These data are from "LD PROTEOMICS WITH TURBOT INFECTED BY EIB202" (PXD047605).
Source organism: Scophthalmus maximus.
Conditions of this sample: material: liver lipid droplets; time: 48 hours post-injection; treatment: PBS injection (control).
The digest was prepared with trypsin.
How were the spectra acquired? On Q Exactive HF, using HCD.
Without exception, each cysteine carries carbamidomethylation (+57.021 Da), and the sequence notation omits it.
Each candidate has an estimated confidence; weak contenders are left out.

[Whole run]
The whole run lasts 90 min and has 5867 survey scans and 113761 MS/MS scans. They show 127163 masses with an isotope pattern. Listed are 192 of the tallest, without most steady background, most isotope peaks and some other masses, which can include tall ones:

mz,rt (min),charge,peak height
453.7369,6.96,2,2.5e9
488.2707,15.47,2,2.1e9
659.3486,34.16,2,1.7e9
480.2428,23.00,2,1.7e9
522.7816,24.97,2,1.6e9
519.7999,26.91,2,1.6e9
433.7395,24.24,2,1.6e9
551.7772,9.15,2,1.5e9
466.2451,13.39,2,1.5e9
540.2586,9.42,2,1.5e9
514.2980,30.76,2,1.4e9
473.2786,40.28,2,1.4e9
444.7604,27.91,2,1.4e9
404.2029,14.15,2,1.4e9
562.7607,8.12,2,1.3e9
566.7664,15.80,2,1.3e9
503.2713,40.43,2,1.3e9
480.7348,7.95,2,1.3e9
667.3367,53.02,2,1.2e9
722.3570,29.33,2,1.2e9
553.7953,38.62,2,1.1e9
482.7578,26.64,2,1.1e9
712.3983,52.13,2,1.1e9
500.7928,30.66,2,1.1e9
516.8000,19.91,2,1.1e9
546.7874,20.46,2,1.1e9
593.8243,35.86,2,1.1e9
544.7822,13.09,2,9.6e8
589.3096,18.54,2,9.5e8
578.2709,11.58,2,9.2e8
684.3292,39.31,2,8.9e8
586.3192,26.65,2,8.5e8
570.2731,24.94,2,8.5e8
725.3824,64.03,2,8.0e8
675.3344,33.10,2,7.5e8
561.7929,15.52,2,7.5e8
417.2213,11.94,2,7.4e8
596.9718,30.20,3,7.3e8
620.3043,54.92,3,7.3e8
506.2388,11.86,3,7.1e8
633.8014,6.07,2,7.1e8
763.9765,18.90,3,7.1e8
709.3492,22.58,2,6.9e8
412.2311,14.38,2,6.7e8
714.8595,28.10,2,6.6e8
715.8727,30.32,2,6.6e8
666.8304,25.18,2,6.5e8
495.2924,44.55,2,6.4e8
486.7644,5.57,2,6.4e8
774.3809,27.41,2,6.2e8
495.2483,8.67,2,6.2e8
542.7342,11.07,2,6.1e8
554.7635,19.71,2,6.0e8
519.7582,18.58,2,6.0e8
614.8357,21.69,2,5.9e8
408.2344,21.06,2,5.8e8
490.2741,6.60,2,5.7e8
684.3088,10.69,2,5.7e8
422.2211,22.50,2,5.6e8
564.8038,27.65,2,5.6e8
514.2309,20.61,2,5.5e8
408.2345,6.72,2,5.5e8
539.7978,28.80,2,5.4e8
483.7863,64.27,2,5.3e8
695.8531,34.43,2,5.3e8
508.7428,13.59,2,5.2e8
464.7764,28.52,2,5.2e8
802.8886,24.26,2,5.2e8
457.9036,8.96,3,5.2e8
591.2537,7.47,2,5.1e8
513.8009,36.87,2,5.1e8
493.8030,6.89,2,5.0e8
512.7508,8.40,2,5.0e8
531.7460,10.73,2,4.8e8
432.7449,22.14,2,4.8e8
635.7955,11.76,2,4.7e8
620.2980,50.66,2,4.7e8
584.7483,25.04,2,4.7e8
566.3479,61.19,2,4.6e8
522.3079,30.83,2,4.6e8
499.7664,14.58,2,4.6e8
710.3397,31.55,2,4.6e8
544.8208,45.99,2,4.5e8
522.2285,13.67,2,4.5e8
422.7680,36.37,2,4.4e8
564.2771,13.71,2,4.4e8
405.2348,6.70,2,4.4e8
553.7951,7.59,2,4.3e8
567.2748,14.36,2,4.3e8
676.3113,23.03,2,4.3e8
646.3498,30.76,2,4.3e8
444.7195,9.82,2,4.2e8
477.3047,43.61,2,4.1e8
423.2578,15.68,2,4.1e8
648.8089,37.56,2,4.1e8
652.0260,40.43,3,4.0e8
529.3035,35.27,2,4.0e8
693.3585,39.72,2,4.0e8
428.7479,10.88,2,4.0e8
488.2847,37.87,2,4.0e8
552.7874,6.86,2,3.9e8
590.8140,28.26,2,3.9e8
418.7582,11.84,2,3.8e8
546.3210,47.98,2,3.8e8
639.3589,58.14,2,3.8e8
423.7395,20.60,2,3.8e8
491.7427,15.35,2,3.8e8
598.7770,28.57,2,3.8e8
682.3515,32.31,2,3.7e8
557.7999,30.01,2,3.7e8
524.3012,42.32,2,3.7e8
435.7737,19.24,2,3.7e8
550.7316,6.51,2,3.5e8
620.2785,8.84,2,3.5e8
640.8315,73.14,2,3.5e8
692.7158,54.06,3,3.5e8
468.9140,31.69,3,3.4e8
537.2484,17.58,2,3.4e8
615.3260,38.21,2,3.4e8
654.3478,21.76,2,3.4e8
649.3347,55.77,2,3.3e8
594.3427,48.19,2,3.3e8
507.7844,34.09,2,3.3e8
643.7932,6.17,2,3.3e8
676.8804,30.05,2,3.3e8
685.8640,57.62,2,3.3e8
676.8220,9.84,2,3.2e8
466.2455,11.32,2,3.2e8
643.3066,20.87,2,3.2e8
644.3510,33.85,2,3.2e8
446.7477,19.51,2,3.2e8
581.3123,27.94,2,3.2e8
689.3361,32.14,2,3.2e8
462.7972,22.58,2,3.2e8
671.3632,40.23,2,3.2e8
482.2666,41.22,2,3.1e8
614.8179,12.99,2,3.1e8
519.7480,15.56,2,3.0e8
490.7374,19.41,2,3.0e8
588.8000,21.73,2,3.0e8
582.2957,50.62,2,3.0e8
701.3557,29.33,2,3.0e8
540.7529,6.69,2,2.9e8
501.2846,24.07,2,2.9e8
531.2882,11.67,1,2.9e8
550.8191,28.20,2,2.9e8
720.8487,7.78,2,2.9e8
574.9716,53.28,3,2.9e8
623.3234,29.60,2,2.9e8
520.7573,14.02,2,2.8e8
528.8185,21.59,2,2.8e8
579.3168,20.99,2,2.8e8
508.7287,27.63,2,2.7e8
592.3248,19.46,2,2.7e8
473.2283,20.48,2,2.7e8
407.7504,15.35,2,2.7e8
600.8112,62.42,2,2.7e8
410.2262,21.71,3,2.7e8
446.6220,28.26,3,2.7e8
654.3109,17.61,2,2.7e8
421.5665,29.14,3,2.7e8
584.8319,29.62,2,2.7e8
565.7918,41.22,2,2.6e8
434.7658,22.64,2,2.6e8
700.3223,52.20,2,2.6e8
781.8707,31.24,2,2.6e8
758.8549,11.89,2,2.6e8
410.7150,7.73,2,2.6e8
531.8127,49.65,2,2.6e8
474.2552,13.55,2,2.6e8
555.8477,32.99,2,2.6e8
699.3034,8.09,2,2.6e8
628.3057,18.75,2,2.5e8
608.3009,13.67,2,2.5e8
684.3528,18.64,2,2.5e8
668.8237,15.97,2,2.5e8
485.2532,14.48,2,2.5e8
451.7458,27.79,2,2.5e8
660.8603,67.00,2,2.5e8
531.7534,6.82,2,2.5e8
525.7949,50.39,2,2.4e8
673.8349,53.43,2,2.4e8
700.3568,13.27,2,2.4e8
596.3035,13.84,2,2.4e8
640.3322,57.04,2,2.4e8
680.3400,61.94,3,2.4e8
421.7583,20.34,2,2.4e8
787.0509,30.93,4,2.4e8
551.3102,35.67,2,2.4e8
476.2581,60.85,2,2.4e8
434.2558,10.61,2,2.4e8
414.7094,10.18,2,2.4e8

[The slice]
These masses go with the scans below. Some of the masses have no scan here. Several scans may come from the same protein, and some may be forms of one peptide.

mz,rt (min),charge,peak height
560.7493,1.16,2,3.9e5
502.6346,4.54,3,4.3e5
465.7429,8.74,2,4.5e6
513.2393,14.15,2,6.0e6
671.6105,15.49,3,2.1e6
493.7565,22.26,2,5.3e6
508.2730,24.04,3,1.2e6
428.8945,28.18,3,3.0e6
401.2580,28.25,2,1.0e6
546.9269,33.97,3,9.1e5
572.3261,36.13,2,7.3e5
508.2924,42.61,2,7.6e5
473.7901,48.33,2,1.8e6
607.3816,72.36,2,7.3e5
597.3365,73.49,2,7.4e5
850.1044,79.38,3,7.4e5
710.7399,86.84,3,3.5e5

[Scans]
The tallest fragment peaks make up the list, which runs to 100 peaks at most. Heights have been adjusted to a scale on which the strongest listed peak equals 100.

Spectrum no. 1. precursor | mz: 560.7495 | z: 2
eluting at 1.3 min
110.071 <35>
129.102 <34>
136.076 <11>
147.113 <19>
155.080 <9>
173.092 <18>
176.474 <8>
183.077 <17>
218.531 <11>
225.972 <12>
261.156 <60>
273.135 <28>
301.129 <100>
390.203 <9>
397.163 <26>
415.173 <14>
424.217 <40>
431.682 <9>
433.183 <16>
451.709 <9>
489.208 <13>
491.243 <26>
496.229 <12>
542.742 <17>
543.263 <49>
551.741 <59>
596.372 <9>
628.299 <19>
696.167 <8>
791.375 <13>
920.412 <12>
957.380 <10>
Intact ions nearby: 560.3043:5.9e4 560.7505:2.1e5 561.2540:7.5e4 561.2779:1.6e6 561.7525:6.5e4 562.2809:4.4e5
Peptide: EAEYHTENK (0.99)
From: Gamma-soluble NSF attachment protein (napgb, A0A8D3AMM9)
What each peak is: immonium H at 110.07 | y1-H2O at 129.10 | immonium Y at 136.08 | y1 at 147.11 | a2 at 173.09 | b2-H2O at 183.08 | y2 at 261.16 | internal-YH-CO at 273.14 | internal-YH at 301.13 | y3 at 390.20 | y7-H2O++ at 451.71 | y4 at 491.24 | y8++ at 496.23 | prec-H2O++ at 551.74 | y5 at 628.30 | y6 at 791.38 | y7 at 920.41

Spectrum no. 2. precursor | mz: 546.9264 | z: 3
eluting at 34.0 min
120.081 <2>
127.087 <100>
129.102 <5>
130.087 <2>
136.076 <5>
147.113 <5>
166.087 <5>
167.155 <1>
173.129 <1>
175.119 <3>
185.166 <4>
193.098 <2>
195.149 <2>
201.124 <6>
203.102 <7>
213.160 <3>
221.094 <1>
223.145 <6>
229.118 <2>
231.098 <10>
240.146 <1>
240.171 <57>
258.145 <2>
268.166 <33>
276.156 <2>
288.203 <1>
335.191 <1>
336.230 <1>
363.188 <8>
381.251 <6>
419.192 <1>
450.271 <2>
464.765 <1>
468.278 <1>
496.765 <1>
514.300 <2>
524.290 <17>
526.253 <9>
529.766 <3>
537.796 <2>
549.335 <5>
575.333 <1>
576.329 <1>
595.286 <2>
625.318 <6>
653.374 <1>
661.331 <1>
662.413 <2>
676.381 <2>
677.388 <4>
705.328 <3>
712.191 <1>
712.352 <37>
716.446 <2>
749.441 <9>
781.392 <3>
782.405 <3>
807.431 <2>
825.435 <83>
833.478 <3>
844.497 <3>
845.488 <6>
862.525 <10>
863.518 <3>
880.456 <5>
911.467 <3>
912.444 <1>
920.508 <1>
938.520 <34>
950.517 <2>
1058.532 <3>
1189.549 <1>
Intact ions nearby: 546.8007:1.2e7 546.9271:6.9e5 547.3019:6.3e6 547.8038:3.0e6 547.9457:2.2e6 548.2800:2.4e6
Peptide: VEGYMFEEHELVR at M+1 (0.80)
From: Unc-45 myosin chaperone A (unc45a, A0A8D3C0P0), if the peptide is right
What each peak is: immonium F at 120.08 | immonium Y at 136.08 | y1 at 175.12 | a2 at 201.12 | b2 at 229.12 | a3 at 258.15 | y8++ at 529.77 | y9++ at 595.29 | y5 at 653.37 | y11++ at 705.33 | y6 at 782.41 | y7 at 911.47 | y8 at 1058.53

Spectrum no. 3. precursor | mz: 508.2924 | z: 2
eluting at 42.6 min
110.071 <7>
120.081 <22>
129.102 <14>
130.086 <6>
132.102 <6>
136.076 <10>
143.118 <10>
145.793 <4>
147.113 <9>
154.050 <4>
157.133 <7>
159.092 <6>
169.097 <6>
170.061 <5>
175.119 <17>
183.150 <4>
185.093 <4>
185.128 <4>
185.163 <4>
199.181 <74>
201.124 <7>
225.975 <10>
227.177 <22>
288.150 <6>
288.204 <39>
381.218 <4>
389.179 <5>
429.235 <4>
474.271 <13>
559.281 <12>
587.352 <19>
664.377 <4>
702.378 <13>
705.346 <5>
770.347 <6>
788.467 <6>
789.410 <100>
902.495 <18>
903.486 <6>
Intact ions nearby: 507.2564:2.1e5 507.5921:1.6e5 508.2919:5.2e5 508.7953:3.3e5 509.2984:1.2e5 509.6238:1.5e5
Peptide: LLSDIADLR (0.99)
From: Unc-45 myosin chaperone A (unc45a, A0A8D3C0P0)
What each peak is: internal-IA-CO at 157.13 | y1 at 175.12 | internal-IA at 185.13 | a2 at 199.18 | internal-LS at 201.12 | b2 at 227.18 | y2 at 288.20 | b4 at 429.24 | y4 at 474.27 | y5 at 587.35 | y6 at 702.38 | y7 at 789.41 | y8 at 902.50

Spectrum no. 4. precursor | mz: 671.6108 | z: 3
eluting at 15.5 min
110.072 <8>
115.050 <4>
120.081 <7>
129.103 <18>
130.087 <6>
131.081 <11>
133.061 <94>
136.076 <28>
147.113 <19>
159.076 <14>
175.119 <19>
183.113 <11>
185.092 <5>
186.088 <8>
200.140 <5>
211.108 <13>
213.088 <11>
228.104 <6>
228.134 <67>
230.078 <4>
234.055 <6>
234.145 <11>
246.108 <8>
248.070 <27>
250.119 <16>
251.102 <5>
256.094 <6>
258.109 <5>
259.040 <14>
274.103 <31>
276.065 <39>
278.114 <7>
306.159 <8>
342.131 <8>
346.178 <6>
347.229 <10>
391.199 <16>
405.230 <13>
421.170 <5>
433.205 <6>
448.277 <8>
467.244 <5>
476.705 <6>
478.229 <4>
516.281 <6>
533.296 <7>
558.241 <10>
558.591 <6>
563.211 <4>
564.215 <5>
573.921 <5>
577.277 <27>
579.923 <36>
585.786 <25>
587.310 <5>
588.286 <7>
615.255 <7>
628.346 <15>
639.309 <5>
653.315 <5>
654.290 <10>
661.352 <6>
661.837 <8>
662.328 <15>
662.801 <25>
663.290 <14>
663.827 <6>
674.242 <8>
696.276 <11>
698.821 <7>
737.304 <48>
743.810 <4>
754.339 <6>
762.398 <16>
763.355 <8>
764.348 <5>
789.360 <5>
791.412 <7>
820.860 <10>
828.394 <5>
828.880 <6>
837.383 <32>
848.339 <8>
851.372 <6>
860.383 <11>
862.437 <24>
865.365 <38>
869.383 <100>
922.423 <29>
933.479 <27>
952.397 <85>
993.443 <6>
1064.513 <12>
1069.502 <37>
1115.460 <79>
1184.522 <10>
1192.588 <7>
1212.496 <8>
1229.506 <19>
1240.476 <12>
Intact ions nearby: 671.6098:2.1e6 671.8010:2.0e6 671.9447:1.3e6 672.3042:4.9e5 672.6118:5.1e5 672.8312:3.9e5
Peptide: DCPDEGM[+15.9949]QMAGGHYTLSK (0.90) or DCPDEGMQM[+15.9949]AGGHYTLSK (0.05)
From: C3/C5 convertase (LOC118301188, A0A8D3ADK6)
What each peak is (top candidate): immonium H at 110.07 | y1-H2O at 129.10 | y1-NH3 at 130.09 | immonium Y at 136.08 | y1 at 147.11 | internal-AGG at 186.09 | y2 at 234.15 | a2 at 248.07 | b2 at 276.07 | internal-PDE at 342.13 | y3 at 347.23 | y4 at 448.28 | y9++ at 467.24 | y16+++ at 579.92 | internal-PDEGM[+15.9949]Q at 674.24 | y13++ at 698.82 | y14-H2O++ at 754.34 | y15++ at 820.86 | y16-CH4SO++ at 837.38 | y16-H2O++ at 860.38 | y8 at 862.44 | y16++ at 869.38 | y9 at 933.48 | y10 at 1064.51 | y11 at 1192.59

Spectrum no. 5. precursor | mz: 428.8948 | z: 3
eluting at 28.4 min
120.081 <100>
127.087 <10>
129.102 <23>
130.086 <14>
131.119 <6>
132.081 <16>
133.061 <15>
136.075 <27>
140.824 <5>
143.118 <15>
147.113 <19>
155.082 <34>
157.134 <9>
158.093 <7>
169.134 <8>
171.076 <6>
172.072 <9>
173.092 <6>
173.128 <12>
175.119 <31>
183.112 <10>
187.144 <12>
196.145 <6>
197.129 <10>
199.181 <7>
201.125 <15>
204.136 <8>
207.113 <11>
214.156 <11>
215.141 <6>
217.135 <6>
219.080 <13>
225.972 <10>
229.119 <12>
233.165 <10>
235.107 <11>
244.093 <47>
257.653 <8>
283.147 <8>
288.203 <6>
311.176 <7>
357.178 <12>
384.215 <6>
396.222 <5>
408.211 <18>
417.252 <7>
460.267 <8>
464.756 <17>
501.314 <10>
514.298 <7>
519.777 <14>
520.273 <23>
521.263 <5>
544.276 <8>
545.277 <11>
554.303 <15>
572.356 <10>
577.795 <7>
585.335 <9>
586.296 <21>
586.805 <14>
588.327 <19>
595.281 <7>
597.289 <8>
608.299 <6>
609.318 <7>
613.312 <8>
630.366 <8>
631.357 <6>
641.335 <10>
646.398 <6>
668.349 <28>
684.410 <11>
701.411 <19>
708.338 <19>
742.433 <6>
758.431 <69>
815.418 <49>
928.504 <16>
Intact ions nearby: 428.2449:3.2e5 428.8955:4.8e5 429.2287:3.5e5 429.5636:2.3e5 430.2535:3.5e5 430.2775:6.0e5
Peptide: IDQIFNHLER (0.99)
From: Golgi SNAP receptor complex member 2 (gosr2, A0A8D3EGA9)
What each peak is: immonium F at 120.08 | y1-NH3 at 158.09 | y1 at 175.12 | a2 at 201.13 | b2 at 229.12 | b3 at 357.18 | y6++ at 408.21 | y3 at 417.25 | y7++ at 464.76 | y8-H2O++ at 519.78 | y8-NH3++ at 520.27 | y4 at 554.30 | y9++ at 586.30 | y5 at 668.35 | y6 at 815.42 | y7 at 928.50

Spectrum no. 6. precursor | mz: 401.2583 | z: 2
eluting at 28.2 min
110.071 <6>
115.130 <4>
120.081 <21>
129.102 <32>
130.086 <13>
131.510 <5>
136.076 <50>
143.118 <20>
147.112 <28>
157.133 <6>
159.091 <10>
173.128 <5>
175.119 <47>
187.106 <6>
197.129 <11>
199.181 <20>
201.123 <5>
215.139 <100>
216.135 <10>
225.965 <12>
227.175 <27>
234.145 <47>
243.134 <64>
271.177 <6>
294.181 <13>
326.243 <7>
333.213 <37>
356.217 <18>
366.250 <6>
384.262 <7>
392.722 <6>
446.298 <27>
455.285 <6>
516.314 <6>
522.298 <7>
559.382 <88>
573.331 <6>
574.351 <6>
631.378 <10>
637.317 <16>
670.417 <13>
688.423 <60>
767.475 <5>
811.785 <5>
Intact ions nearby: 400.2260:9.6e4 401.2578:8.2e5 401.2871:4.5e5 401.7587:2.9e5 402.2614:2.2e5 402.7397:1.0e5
Peptide: LEILVSK (0.99)
From: Golgi SNAP receptor complex member 2 (gosr2, A0A8D3EGA9)
What each peak is: y1-H2O at 129.10 | y1-NH3 at 130.09 | y1 at 147.11 | internal-VS at 187.11 | internal-IL-CO at 199.18 | a2 at 215.14 | y2-H2O at 216.14 | internal-IL at 227.18 | y2 at 234.15 | b2 at 243.13 | internal-ILV at 326.24 | y3 at 333.21 | b3 at 356.22 | y4 at 446.30 | internal-EILV at 455.29 | y5 at 559.38 | y6-H2O at 670.42 | y6 at 688.42

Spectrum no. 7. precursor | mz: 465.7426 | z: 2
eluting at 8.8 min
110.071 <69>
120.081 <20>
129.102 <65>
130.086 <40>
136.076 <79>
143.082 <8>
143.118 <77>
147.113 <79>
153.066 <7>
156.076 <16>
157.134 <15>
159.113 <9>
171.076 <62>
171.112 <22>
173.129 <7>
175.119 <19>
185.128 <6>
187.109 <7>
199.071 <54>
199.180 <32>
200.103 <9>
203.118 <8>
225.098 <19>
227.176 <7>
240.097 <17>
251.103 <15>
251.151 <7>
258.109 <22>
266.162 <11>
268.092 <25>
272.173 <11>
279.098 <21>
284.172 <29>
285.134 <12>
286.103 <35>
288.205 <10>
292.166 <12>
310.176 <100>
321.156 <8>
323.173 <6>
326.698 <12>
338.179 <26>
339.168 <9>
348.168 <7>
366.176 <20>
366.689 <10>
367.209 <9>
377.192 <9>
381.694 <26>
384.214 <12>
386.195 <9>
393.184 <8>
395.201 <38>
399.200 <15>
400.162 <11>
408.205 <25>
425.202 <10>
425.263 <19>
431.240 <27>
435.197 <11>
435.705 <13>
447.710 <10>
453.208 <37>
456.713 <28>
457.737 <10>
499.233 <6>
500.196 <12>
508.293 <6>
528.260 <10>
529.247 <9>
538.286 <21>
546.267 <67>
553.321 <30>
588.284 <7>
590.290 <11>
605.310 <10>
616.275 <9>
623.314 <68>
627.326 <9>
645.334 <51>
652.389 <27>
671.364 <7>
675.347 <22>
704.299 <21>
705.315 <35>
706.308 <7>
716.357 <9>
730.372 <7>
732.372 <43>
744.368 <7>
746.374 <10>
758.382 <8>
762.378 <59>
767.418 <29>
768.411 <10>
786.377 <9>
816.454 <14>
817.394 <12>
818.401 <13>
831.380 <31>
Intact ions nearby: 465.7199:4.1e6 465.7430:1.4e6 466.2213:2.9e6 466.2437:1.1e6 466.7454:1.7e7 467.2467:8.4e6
Peptide: YDVQHLR (0.99)
From: Golgi SNAP receptor complex member 2 (gosr2, A0A8D3EGA9)
What each peak is: immonium H at 110.07 | immonium Y at 136.08 | y1 at 175.12 | a2 at 251.10 | b2 at 279.10 | y2 at 288.21 | y5++ at 326.70 | y6++ at 384.21 | y3 at 425.26 | y4 at 553.32 | y5 at 652.39 | y6 at 767.42

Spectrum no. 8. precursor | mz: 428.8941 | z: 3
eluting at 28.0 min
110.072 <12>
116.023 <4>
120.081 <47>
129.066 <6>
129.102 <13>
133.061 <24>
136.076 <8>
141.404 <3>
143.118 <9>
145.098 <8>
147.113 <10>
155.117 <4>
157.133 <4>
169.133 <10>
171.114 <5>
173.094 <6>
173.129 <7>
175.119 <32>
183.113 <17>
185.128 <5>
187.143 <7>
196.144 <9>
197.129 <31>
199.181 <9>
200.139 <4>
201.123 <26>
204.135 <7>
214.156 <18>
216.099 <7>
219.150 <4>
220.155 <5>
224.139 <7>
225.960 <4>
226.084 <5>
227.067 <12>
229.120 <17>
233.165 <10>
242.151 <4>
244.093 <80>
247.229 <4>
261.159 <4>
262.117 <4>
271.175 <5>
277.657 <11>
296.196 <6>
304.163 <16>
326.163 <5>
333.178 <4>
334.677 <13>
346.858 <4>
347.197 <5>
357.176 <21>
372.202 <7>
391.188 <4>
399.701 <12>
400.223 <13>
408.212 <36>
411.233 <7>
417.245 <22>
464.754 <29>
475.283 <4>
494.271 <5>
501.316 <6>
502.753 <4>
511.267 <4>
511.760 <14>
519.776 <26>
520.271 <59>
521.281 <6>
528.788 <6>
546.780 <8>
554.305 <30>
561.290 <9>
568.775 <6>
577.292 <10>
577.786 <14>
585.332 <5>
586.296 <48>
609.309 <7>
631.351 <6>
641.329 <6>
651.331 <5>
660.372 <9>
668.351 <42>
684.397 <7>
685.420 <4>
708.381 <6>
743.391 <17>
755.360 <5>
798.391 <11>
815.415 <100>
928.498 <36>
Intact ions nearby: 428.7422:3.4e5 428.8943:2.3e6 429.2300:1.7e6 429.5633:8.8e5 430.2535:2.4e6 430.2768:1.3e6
Same precursor as scan 5 and at about the same time. The peaks in common include scan 5's y3, y4, y5, y6, y6++, y7, y7++ and y9++.
Peptide: IDQIFNHLER (0.99)
From: Golgi SNAP receptor complex member 2 (gosr2, A0A8D3EGA9)
What each peak is: immonium H at 110.07 | immonium F at 120.08 | y1 at 175.12 | a2 at 201.12 | internal-QI-CO at 214.16 | internal-DQ-CO at 216.10 | b2 at 229.12 | internal-IF-CO at 233.17 | internal-QI at 242.15 | internal-DQ at 244.09 | internal-IF at 261.16 | internal-FN at 262.12 | y4++ at 277.66 | y2 at 304.16 | y5-NH3++ at 326.16 | y5++ at 334.68 | b3 at 357.18 | y6-NH3++ at 399.70 | y3-NH3 at 400.22 | y6++ at 408.21 | y3 at 417.25 | y7++ at 464.75 | y8-H2O++ at 519.78 | y8-NH3++ at 520.27 | y8++ at 528.79 | b9-H2O++ at 546.78 | y4 at 554.31 | y9-H2O++ at 577.29 | y9-NH3++ at 577.79 | y9++ at 586.30 | y5-NH3 at 651.33 | y5 at 668.35 | y6-NH3 at 798.39 | y6 at 815.42 | y7 at 928.50

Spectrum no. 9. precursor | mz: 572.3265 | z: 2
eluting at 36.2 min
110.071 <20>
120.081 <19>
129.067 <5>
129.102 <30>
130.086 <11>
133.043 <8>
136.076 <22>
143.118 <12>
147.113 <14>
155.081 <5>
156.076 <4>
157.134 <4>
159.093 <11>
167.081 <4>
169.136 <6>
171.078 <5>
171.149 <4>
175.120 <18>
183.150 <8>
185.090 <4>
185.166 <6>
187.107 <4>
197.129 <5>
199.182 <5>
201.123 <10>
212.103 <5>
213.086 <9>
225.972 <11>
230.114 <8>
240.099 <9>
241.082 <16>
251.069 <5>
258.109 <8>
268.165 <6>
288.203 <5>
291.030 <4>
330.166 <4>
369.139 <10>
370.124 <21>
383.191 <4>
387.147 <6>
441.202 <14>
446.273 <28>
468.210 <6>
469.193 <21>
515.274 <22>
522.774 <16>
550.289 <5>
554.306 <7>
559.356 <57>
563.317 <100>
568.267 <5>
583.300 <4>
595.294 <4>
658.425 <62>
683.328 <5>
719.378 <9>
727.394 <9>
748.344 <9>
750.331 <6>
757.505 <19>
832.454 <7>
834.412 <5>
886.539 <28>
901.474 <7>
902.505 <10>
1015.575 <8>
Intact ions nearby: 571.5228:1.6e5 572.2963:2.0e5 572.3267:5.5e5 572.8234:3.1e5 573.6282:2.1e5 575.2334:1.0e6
Peptide: QEEVVLSALR (0.90)
From: Unc-45 myosin chaperone A (unc45a, A0A8D3C0P0)
What each peak is: y1 at 175.12 | internal-LS at 201.12 | a2 at 230.11 | b2-H2O at 240.10 | b2-NH3 at 241.08 | b2 at 258.11 | y2 at 288.20 | b3-H2O at 369.14 | b3-NH3 at 370.12 | b3 at 387.15 | y4 at 446.27 | b4-H2O at 468.21 | b4-NH3 at 469.19 | y5 at 559.36 | prec-H2O++ at 563.32 | b5-NH3 at 568.27 | y6 at 658.43 | y7 at 757.51 | y8 at 886.54 | y9 at 1015.58

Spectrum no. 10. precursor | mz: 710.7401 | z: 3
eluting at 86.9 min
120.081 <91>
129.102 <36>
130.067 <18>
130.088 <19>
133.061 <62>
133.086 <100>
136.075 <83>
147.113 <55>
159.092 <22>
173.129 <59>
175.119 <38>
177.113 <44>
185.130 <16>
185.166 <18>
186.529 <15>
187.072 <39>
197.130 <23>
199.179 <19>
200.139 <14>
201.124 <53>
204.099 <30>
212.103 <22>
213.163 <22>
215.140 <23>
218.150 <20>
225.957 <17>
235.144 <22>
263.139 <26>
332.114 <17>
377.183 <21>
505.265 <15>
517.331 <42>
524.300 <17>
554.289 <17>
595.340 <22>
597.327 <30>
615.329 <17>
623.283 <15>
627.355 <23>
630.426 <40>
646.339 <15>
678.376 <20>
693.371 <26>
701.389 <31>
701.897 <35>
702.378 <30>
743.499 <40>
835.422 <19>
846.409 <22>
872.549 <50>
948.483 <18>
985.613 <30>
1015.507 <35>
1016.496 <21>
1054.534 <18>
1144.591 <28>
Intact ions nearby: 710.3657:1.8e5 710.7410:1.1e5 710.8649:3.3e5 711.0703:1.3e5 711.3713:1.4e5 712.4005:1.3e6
Peptide: SLAETLIESEALEILSVLAK at M+1 (0.99)
From: Unc-45 myosin chaperone A (unc45a, A0A8D3C0P0)
What each peak is: y1-H2O at 129.10 | y1-NH3 at 130.09 | y1 at 147.11 | a2 at 173.13 | y2-H2O at 200.14 | b2 at 201.12 | y2 at 218.15 | y5 at 517.33 | b6-H2O at 597.33 | b6 at 615.33 | y6 at 630.43 | y13++ at 701.39 | y13++ iso1 at 701.90 | y7 at 743.50 | y8 at 872.55 | y9 at 985.61 | b11 at 1144.59

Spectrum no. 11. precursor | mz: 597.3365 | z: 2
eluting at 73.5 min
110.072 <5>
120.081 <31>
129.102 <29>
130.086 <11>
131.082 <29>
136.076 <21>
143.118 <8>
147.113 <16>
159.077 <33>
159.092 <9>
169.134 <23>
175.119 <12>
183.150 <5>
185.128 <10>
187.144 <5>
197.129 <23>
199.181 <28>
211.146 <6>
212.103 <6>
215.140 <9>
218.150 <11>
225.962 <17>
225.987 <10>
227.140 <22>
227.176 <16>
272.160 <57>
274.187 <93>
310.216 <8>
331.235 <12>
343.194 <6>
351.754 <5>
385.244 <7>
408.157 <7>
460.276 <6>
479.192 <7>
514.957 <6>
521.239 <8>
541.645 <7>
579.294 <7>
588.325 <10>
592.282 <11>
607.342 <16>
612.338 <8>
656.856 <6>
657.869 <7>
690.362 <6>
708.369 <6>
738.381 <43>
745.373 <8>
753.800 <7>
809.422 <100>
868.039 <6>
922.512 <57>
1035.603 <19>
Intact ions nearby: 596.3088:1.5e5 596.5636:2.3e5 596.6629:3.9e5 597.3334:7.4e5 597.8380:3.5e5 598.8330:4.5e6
Peptide: SALLAMFELAK (0.99)
From: Unc-45 myosin chaperone A (unc45a, A0A8D3C0P0)
What each peak is: immonium F at 120.08 | y1-H2O at 129.10 | y1-NH3 at 130.09 | a2 at 131.08 | y1 at 147.11 | b2 at 159.08 | internal-AL at 185.13 | internal-LL-CO at 199.18 | y2 at 218.15 | internal-LL at 227.18 | b3 at 272.16 | y3 at 331.24 | b4 at 385.24 | internal-MFE at 408.16 | y4 at 460.28 | internal-AMFE at 479.19 | internal-MFEL at 521.24 | prec-H2O++ at 588.33 | y5 at 607.34 | y6 at 738.38 | y7 at 809.42 | y8 at 922.51 | y9 at 1035.60

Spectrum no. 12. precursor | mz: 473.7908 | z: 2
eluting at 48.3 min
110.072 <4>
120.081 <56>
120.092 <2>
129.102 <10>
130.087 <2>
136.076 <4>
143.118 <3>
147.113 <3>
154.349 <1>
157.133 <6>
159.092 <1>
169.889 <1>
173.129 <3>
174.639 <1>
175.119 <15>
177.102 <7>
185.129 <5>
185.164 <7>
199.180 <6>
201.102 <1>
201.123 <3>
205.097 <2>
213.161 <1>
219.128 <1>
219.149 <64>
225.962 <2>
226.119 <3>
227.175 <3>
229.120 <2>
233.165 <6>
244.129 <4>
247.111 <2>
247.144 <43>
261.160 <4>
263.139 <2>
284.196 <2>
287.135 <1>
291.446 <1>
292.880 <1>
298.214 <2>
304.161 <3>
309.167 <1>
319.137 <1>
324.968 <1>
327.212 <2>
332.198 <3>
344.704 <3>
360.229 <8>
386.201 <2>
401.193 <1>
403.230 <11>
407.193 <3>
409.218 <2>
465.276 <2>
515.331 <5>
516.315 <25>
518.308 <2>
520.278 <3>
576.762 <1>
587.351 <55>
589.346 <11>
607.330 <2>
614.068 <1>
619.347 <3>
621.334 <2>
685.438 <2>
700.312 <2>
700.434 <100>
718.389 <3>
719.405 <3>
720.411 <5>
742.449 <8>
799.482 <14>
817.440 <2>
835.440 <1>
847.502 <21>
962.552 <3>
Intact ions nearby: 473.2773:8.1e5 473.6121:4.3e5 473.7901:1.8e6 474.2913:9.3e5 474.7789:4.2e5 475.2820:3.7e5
Peptide: VFLALVER (0.99)
From: Unc-45 myosin chaperone A (unc45a, A0A8D3C0P0)
What each peak is: immonium F at 120.08 | internal-LA-CO at 157.13 | y1 at 175.12 | internal-LA at 185.13 | internal-LV-CO at 185.16 | internal-VE-CO at 201.12 | internal-LV at 213.16 | a2 at 219.15 | internal-VE at 229.12 | internal-FL-CO at 233.17 | b2 at 247.14 | internal-FL at 261.16 | internal-ALV at 284.20 | y2-NH3 at 287.14 | internal-LAL at 298.21 | y2 at 304.16 | internal-FLA at 332.20 | b3 at 360.23 | y3-NH3 at 386.20 | y3 at 403.23 | prec-NH3++ at 465.28 | y4 at 516.32 | y5 at 587.35 | y6 at 700.43 | y7 at 847.50

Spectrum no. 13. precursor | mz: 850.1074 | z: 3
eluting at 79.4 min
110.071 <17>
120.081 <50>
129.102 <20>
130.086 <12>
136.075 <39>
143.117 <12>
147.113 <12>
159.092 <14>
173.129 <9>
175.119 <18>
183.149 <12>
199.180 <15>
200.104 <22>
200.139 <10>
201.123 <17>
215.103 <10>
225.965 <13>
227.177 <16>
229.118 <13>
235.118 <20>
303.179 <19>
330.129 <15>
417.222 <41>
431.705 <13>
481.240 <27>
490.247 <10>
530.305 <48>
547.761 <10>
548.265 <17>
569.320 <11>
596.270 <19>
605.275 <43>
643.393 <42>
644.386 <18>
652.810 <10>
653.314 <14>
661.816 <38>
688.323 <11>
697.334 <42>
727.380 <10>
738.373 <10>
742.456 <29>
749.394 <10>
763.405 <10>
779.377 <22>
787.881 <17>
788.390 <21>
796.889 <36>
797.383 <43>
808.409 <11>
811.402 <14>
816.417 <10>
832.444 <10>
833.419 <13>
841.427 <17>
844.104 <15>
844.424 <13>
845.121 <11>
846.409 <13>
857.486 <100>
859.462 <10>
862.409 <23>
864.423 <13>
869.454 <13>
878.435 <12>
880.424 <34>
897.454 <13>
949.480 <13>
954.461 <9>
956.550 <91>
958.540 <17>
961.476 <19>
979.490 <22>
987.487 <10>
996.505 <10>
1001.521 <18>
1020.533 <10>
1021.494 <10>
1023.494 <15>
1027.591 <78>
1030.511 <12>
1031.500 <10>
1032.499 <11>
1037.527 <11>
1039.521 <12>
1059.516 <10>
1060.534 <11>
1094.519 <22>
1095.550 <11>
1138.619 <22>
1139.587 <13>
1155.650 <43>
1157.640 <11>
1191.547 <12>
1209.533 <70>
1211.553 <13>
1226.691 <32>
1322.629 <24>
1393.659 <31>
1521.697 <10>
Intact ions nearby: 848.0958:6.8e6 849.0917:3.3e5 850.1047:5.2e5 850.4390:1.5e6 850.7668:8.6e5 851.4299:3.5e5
Peptide: HPTVTADGTVDDLAQAVDVILNQR (0.99)
From: Phospholysine phosphohistidine inorganic pyrophosphate phosphatase (F2P81_022447, A0A6A4RSC8)
What each peak is: immonium H at 110.07 | internal-TV-CO at 173.13 | y1 at 175.12 | internal-IL-CO at 199.18 | internal-AQ at 200.10 | internal-TV at 201.12 | internal-VD at 215.10 | internal-IL at 227.18 | internal-DL at 229.12 | b2 at 235.12 | y2 at 303.18 | internal-VDD at 330.13 | y3 at 417.22 | b9-H2O++ at 431.71 | b10-H2O++ at 481.24 | b10++ at 490.25 | y4 at 530.31 | b11++ at 547.76 | y10-H2O++ at 569.32 | b12-H2O++ at 596.27 | b12++ at 605.28 | y5 at 643.39 | b13-H2O++ at 652.81 | b13-H2O++ iso1 at 653.31 | b13++ at 661.82 | b14-H2O++ at 688.32 | b14++ at 697.33 | y6 at 742.46 | b8 at 779.38 | b16-H2O++ at 787.88 | b16++ at 796.89 | prec-H2O+++ at 844.10 | prec-NH3+++ at 844.42 | b17++ at 846.41 | y7 at 857.49 | b9-H2O at 862.41 | b9 at 880.42 | y8 at 956.55 | b10-H2O at 961.48 | b10 at 979.49 | y9 at 1027.59 | b11 at 1094.52 | y10-NH3 at 1138.62 | y10 at 1155.65 | b12-H2O at 1191.55 | b12 at 1209.53 | y11 at 1226.69 | b13 at 1322.63 | b14 at 1393.66 | b15 at 1521.70

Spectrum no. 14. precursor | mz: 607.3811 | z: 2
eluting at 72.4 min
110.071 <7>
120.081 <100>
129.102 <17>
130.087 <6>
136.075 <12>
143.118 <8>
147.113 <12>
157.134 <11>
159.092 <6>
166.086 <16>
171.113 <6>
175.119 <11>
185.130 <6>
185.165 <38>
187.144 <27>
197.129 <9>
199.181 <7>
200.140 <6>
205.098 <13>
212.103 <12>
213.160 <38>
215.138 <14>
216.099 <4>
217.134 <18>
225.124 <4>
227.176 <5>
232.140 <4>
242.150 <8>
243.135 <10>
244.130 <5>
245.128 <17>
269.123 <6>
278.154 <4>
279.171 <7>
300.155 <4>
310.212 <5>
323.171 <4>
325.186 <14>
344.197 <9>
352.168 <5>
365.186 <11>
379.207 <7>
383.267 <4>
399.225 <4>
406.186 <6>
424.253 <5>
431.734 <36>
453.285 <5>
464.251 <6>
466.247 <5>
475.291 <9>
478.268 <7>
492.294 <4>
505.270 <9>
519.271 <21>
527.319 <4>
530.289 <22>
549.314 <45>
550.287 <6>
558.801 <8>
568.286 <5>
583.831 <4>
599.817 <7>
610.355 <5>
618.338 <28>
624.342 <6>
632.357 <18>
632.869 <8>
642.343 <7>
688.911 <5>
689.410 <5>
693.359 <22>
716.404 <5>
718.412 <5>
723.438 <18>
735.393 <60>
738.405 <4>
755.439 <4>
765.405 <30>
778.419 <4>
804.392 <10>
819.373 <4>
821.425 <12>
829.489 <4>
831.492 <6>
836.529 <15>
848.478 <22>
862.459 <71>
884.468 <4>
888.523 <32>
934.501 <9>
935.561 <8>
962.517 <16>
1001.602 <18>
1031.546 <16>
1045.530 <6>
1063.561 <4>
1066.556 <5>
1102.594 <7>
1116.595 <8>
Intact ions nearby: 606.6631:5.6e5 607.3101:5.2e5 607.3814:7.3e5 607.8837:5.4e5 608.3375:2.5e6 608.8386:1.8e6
Peptide: VLIGLDKPVLF (0.99)
From: Phospholysine phosphohistidine inorganic pyrophosphate phosphatase (F2P81_022447, A0A6A4RSC8)
What each peak is: immonium F at 120.08 | y1 at 166.09 | a2 at 185.17 | b2 at 213.16 | y2 at 279.17 | internal-PVL at 310.21 | b4 at 383.27 | internal-IGLD at 399.23 | y4 at 475.29 | y9-H2O++ at 492.29 | y6 at 718.41 | y7 at 831.49 | b8 at 836.53 | y8 at 888.52 | y9 at 1001.60

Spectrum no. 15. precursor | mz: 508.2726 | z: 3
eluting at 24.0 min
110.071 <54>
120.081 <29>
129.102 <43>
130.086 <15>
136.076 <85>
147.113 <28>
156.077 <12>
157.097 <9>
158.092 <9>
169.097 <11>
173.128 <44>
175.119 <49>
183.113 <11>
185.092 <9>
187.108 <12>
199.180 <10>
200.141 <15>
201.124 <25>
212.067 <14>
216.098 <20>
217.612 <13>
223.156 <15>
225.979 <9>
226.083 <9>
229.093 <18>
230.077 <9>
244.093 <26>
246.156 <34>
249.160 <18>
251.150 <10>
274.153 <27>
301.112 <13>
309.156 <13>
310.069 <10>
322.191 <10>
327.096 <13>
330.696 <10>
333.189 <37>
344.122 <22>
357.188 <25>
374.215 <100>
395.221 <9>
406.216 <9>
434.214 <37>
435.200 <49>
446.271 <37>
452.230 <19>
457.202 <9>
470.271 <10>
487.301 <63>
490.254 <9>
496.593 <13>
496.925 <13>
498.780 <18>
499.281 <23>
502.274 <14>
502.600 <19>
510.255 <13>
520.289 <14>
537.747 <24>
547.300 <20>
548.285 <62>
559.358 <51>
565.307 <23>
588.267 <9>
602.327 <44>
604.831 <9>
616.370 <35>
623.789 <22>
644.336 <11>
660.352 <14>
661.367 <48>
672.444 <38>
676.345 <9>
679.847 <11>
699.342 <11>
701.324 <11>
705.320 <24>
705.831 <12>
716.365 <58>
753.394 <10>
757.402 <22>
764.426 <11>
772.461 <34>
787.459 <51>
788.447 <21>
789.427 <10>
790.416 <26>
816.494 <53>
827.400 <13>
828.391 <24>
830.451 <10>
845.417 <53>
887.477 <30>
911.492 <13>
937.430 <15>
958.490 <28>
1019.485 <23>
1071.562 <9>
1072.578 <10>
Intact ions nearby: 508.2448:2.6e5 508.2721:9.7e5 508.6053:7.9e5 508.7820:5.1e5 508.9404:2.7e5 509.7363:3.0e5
Peptide: QSVHLLENDLQAR (0.99)
From: Golgi SNAP receptor complex member 2 (gosr2, A0A8D3EGA9)
What each peak is: immonium H at 110.07 | y1-NH3 at 158.09 | internal-SV-H2O at 169.10 | y1 at 175.12 | internal-SV at 187.11 | b2 at 216.10 | b4-H2O++ at 217.61 | internal-HL-CO at 223.16 | internal-EN-H2O at 226.08 | internal-ND at 230.08 | internal-EN at 244.09 | y2 at 246.16 | internal-HL at 251.15 | b5-H2O++ at 274.15 | b6-H2O++ at 330.70 | y3-NH3 at 357.19 | y3 at 374.22 | b7-H2O++ at 395.22 | b4-H2O at 434.21 | b4-NH3 at 435.20 | b4 at 452.23 | y4-NH3 at 470.27 | y4 at 487.30 | prec-H2O+++ at 502.27 | prec-NH3+++ at 502.60 | b5-H2O at 547.30 | b5-NH3 at 548.29 | b5 at 565.31 | y5 at 602.33 | y10++ at 604.83 | b6-NH3 at 661.37 | y6-NH3 at 699.34 | y6 at 716.37 | b7-H2O at 789.43 | b7-NH3 at 790.42 | y7-H2O at 827.40 | y7-NH3 at 828.39 | y7 at 845.42 | y8 at 958.49 | b9-NH3 at 1019.49 | y9 at 1071.56
Looks chimeric with: NNDLLIGTR/2 at m/z 508.28, with b2 at 229.09 | y3 at 333.19 | b3 at 344.12 | y4 at 446.27 | b4 at 457.20 | y5 at 559.36 | y6 at 672.44

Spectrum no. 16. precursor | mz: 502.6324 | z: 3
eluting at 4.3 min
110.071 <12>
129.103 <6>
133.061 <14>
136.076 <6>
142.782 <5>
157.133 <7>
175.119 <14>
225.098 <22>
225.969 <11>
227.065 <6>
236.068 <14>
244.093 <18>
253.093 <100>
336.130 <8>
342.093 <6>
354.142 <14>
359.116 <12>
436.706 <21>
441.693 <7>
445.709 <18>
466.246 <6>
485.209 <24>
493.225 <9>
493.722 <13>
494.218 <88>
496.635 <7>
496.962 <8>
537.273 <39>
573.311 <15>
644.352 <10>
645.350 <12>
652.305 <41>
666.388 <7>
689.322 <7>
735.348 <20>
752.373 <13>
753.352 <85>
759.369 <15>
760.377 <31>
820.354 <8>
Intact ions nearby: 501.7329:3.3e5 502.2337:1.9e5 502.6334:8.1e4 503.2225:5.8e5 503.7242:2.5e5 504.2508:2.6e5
Peptide: unassigned

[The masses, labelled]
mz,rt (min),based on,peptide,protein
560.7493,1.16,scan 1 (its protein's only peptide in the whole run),EAEYHTENK,napgb (rests on one peptide)
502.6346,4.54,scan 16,unlabelled,-
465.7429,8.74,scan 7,YDVQHLR,gosr2
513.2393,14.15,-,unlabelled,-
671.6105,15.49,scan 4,DCPDEGM[+15.9949]QMAGGHYTLSK (site uncertain),C3/C5 convertase (A0A8D3ADK6)
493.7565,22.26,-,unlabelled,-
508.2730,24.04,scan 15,QSVHLLENDLQAR,gosr2
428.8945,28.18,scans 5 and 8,IDQIFNHLER,gosr2
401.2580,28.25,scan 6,LEILVSK,gosr2
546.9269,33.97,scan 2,VEGYMFEEHELVR at M+1 (uncertain),"unc45a, if the peptide is right"
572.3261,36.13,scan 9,QEEVVLSALR,unc45a
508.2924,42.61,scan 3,LLSDIADLR,unc45a
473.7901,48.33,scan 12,VFLALVER,unc45a
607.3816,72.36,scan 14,VLIGLDKPVLF,Phospholysine phosphohistidine inorganic pyrophosphate phosphatase (A0A6A4RSC8)
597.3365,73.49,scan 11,SALLAMFELAK,unc45a
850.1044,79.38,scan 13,HPTVTADGTVDDLAQAVDVILNQR,Phospholysine phosphohistidine inorganic pyrophosphate phosphatase (A0A6A4RSC8)
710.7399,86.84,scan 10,SLAETLIESEALEILSVLAK at M+1,unc45a

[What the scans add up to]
- Scans 3, 9, 10, 11 and 12: 5 peptides of Unc-45 myosin chaperone A (unc45a, A0A8D3C0P0). These scans cover residues 243-252, 595-605, 696-703, 897-905 and 921-940 of its 980 residues. Scan 2 may belong here too.
- Scans 5, 6, 7, 8 and 15: 4 peptides of Golgi SNAP receptor complex member 2 (gosr2, A0A8D3EGA9). These scans cover residues 28-57 and 97-103 of its 234 residues.
- Scans 13 and 14: 2 peptides of Phospholysine phosphohistidine inorganic pyrophosphate phosphatase (F2P81_022447, A0A6A4RSC8). These scans cover residues 143-153 and 396-419 of its 421 residues.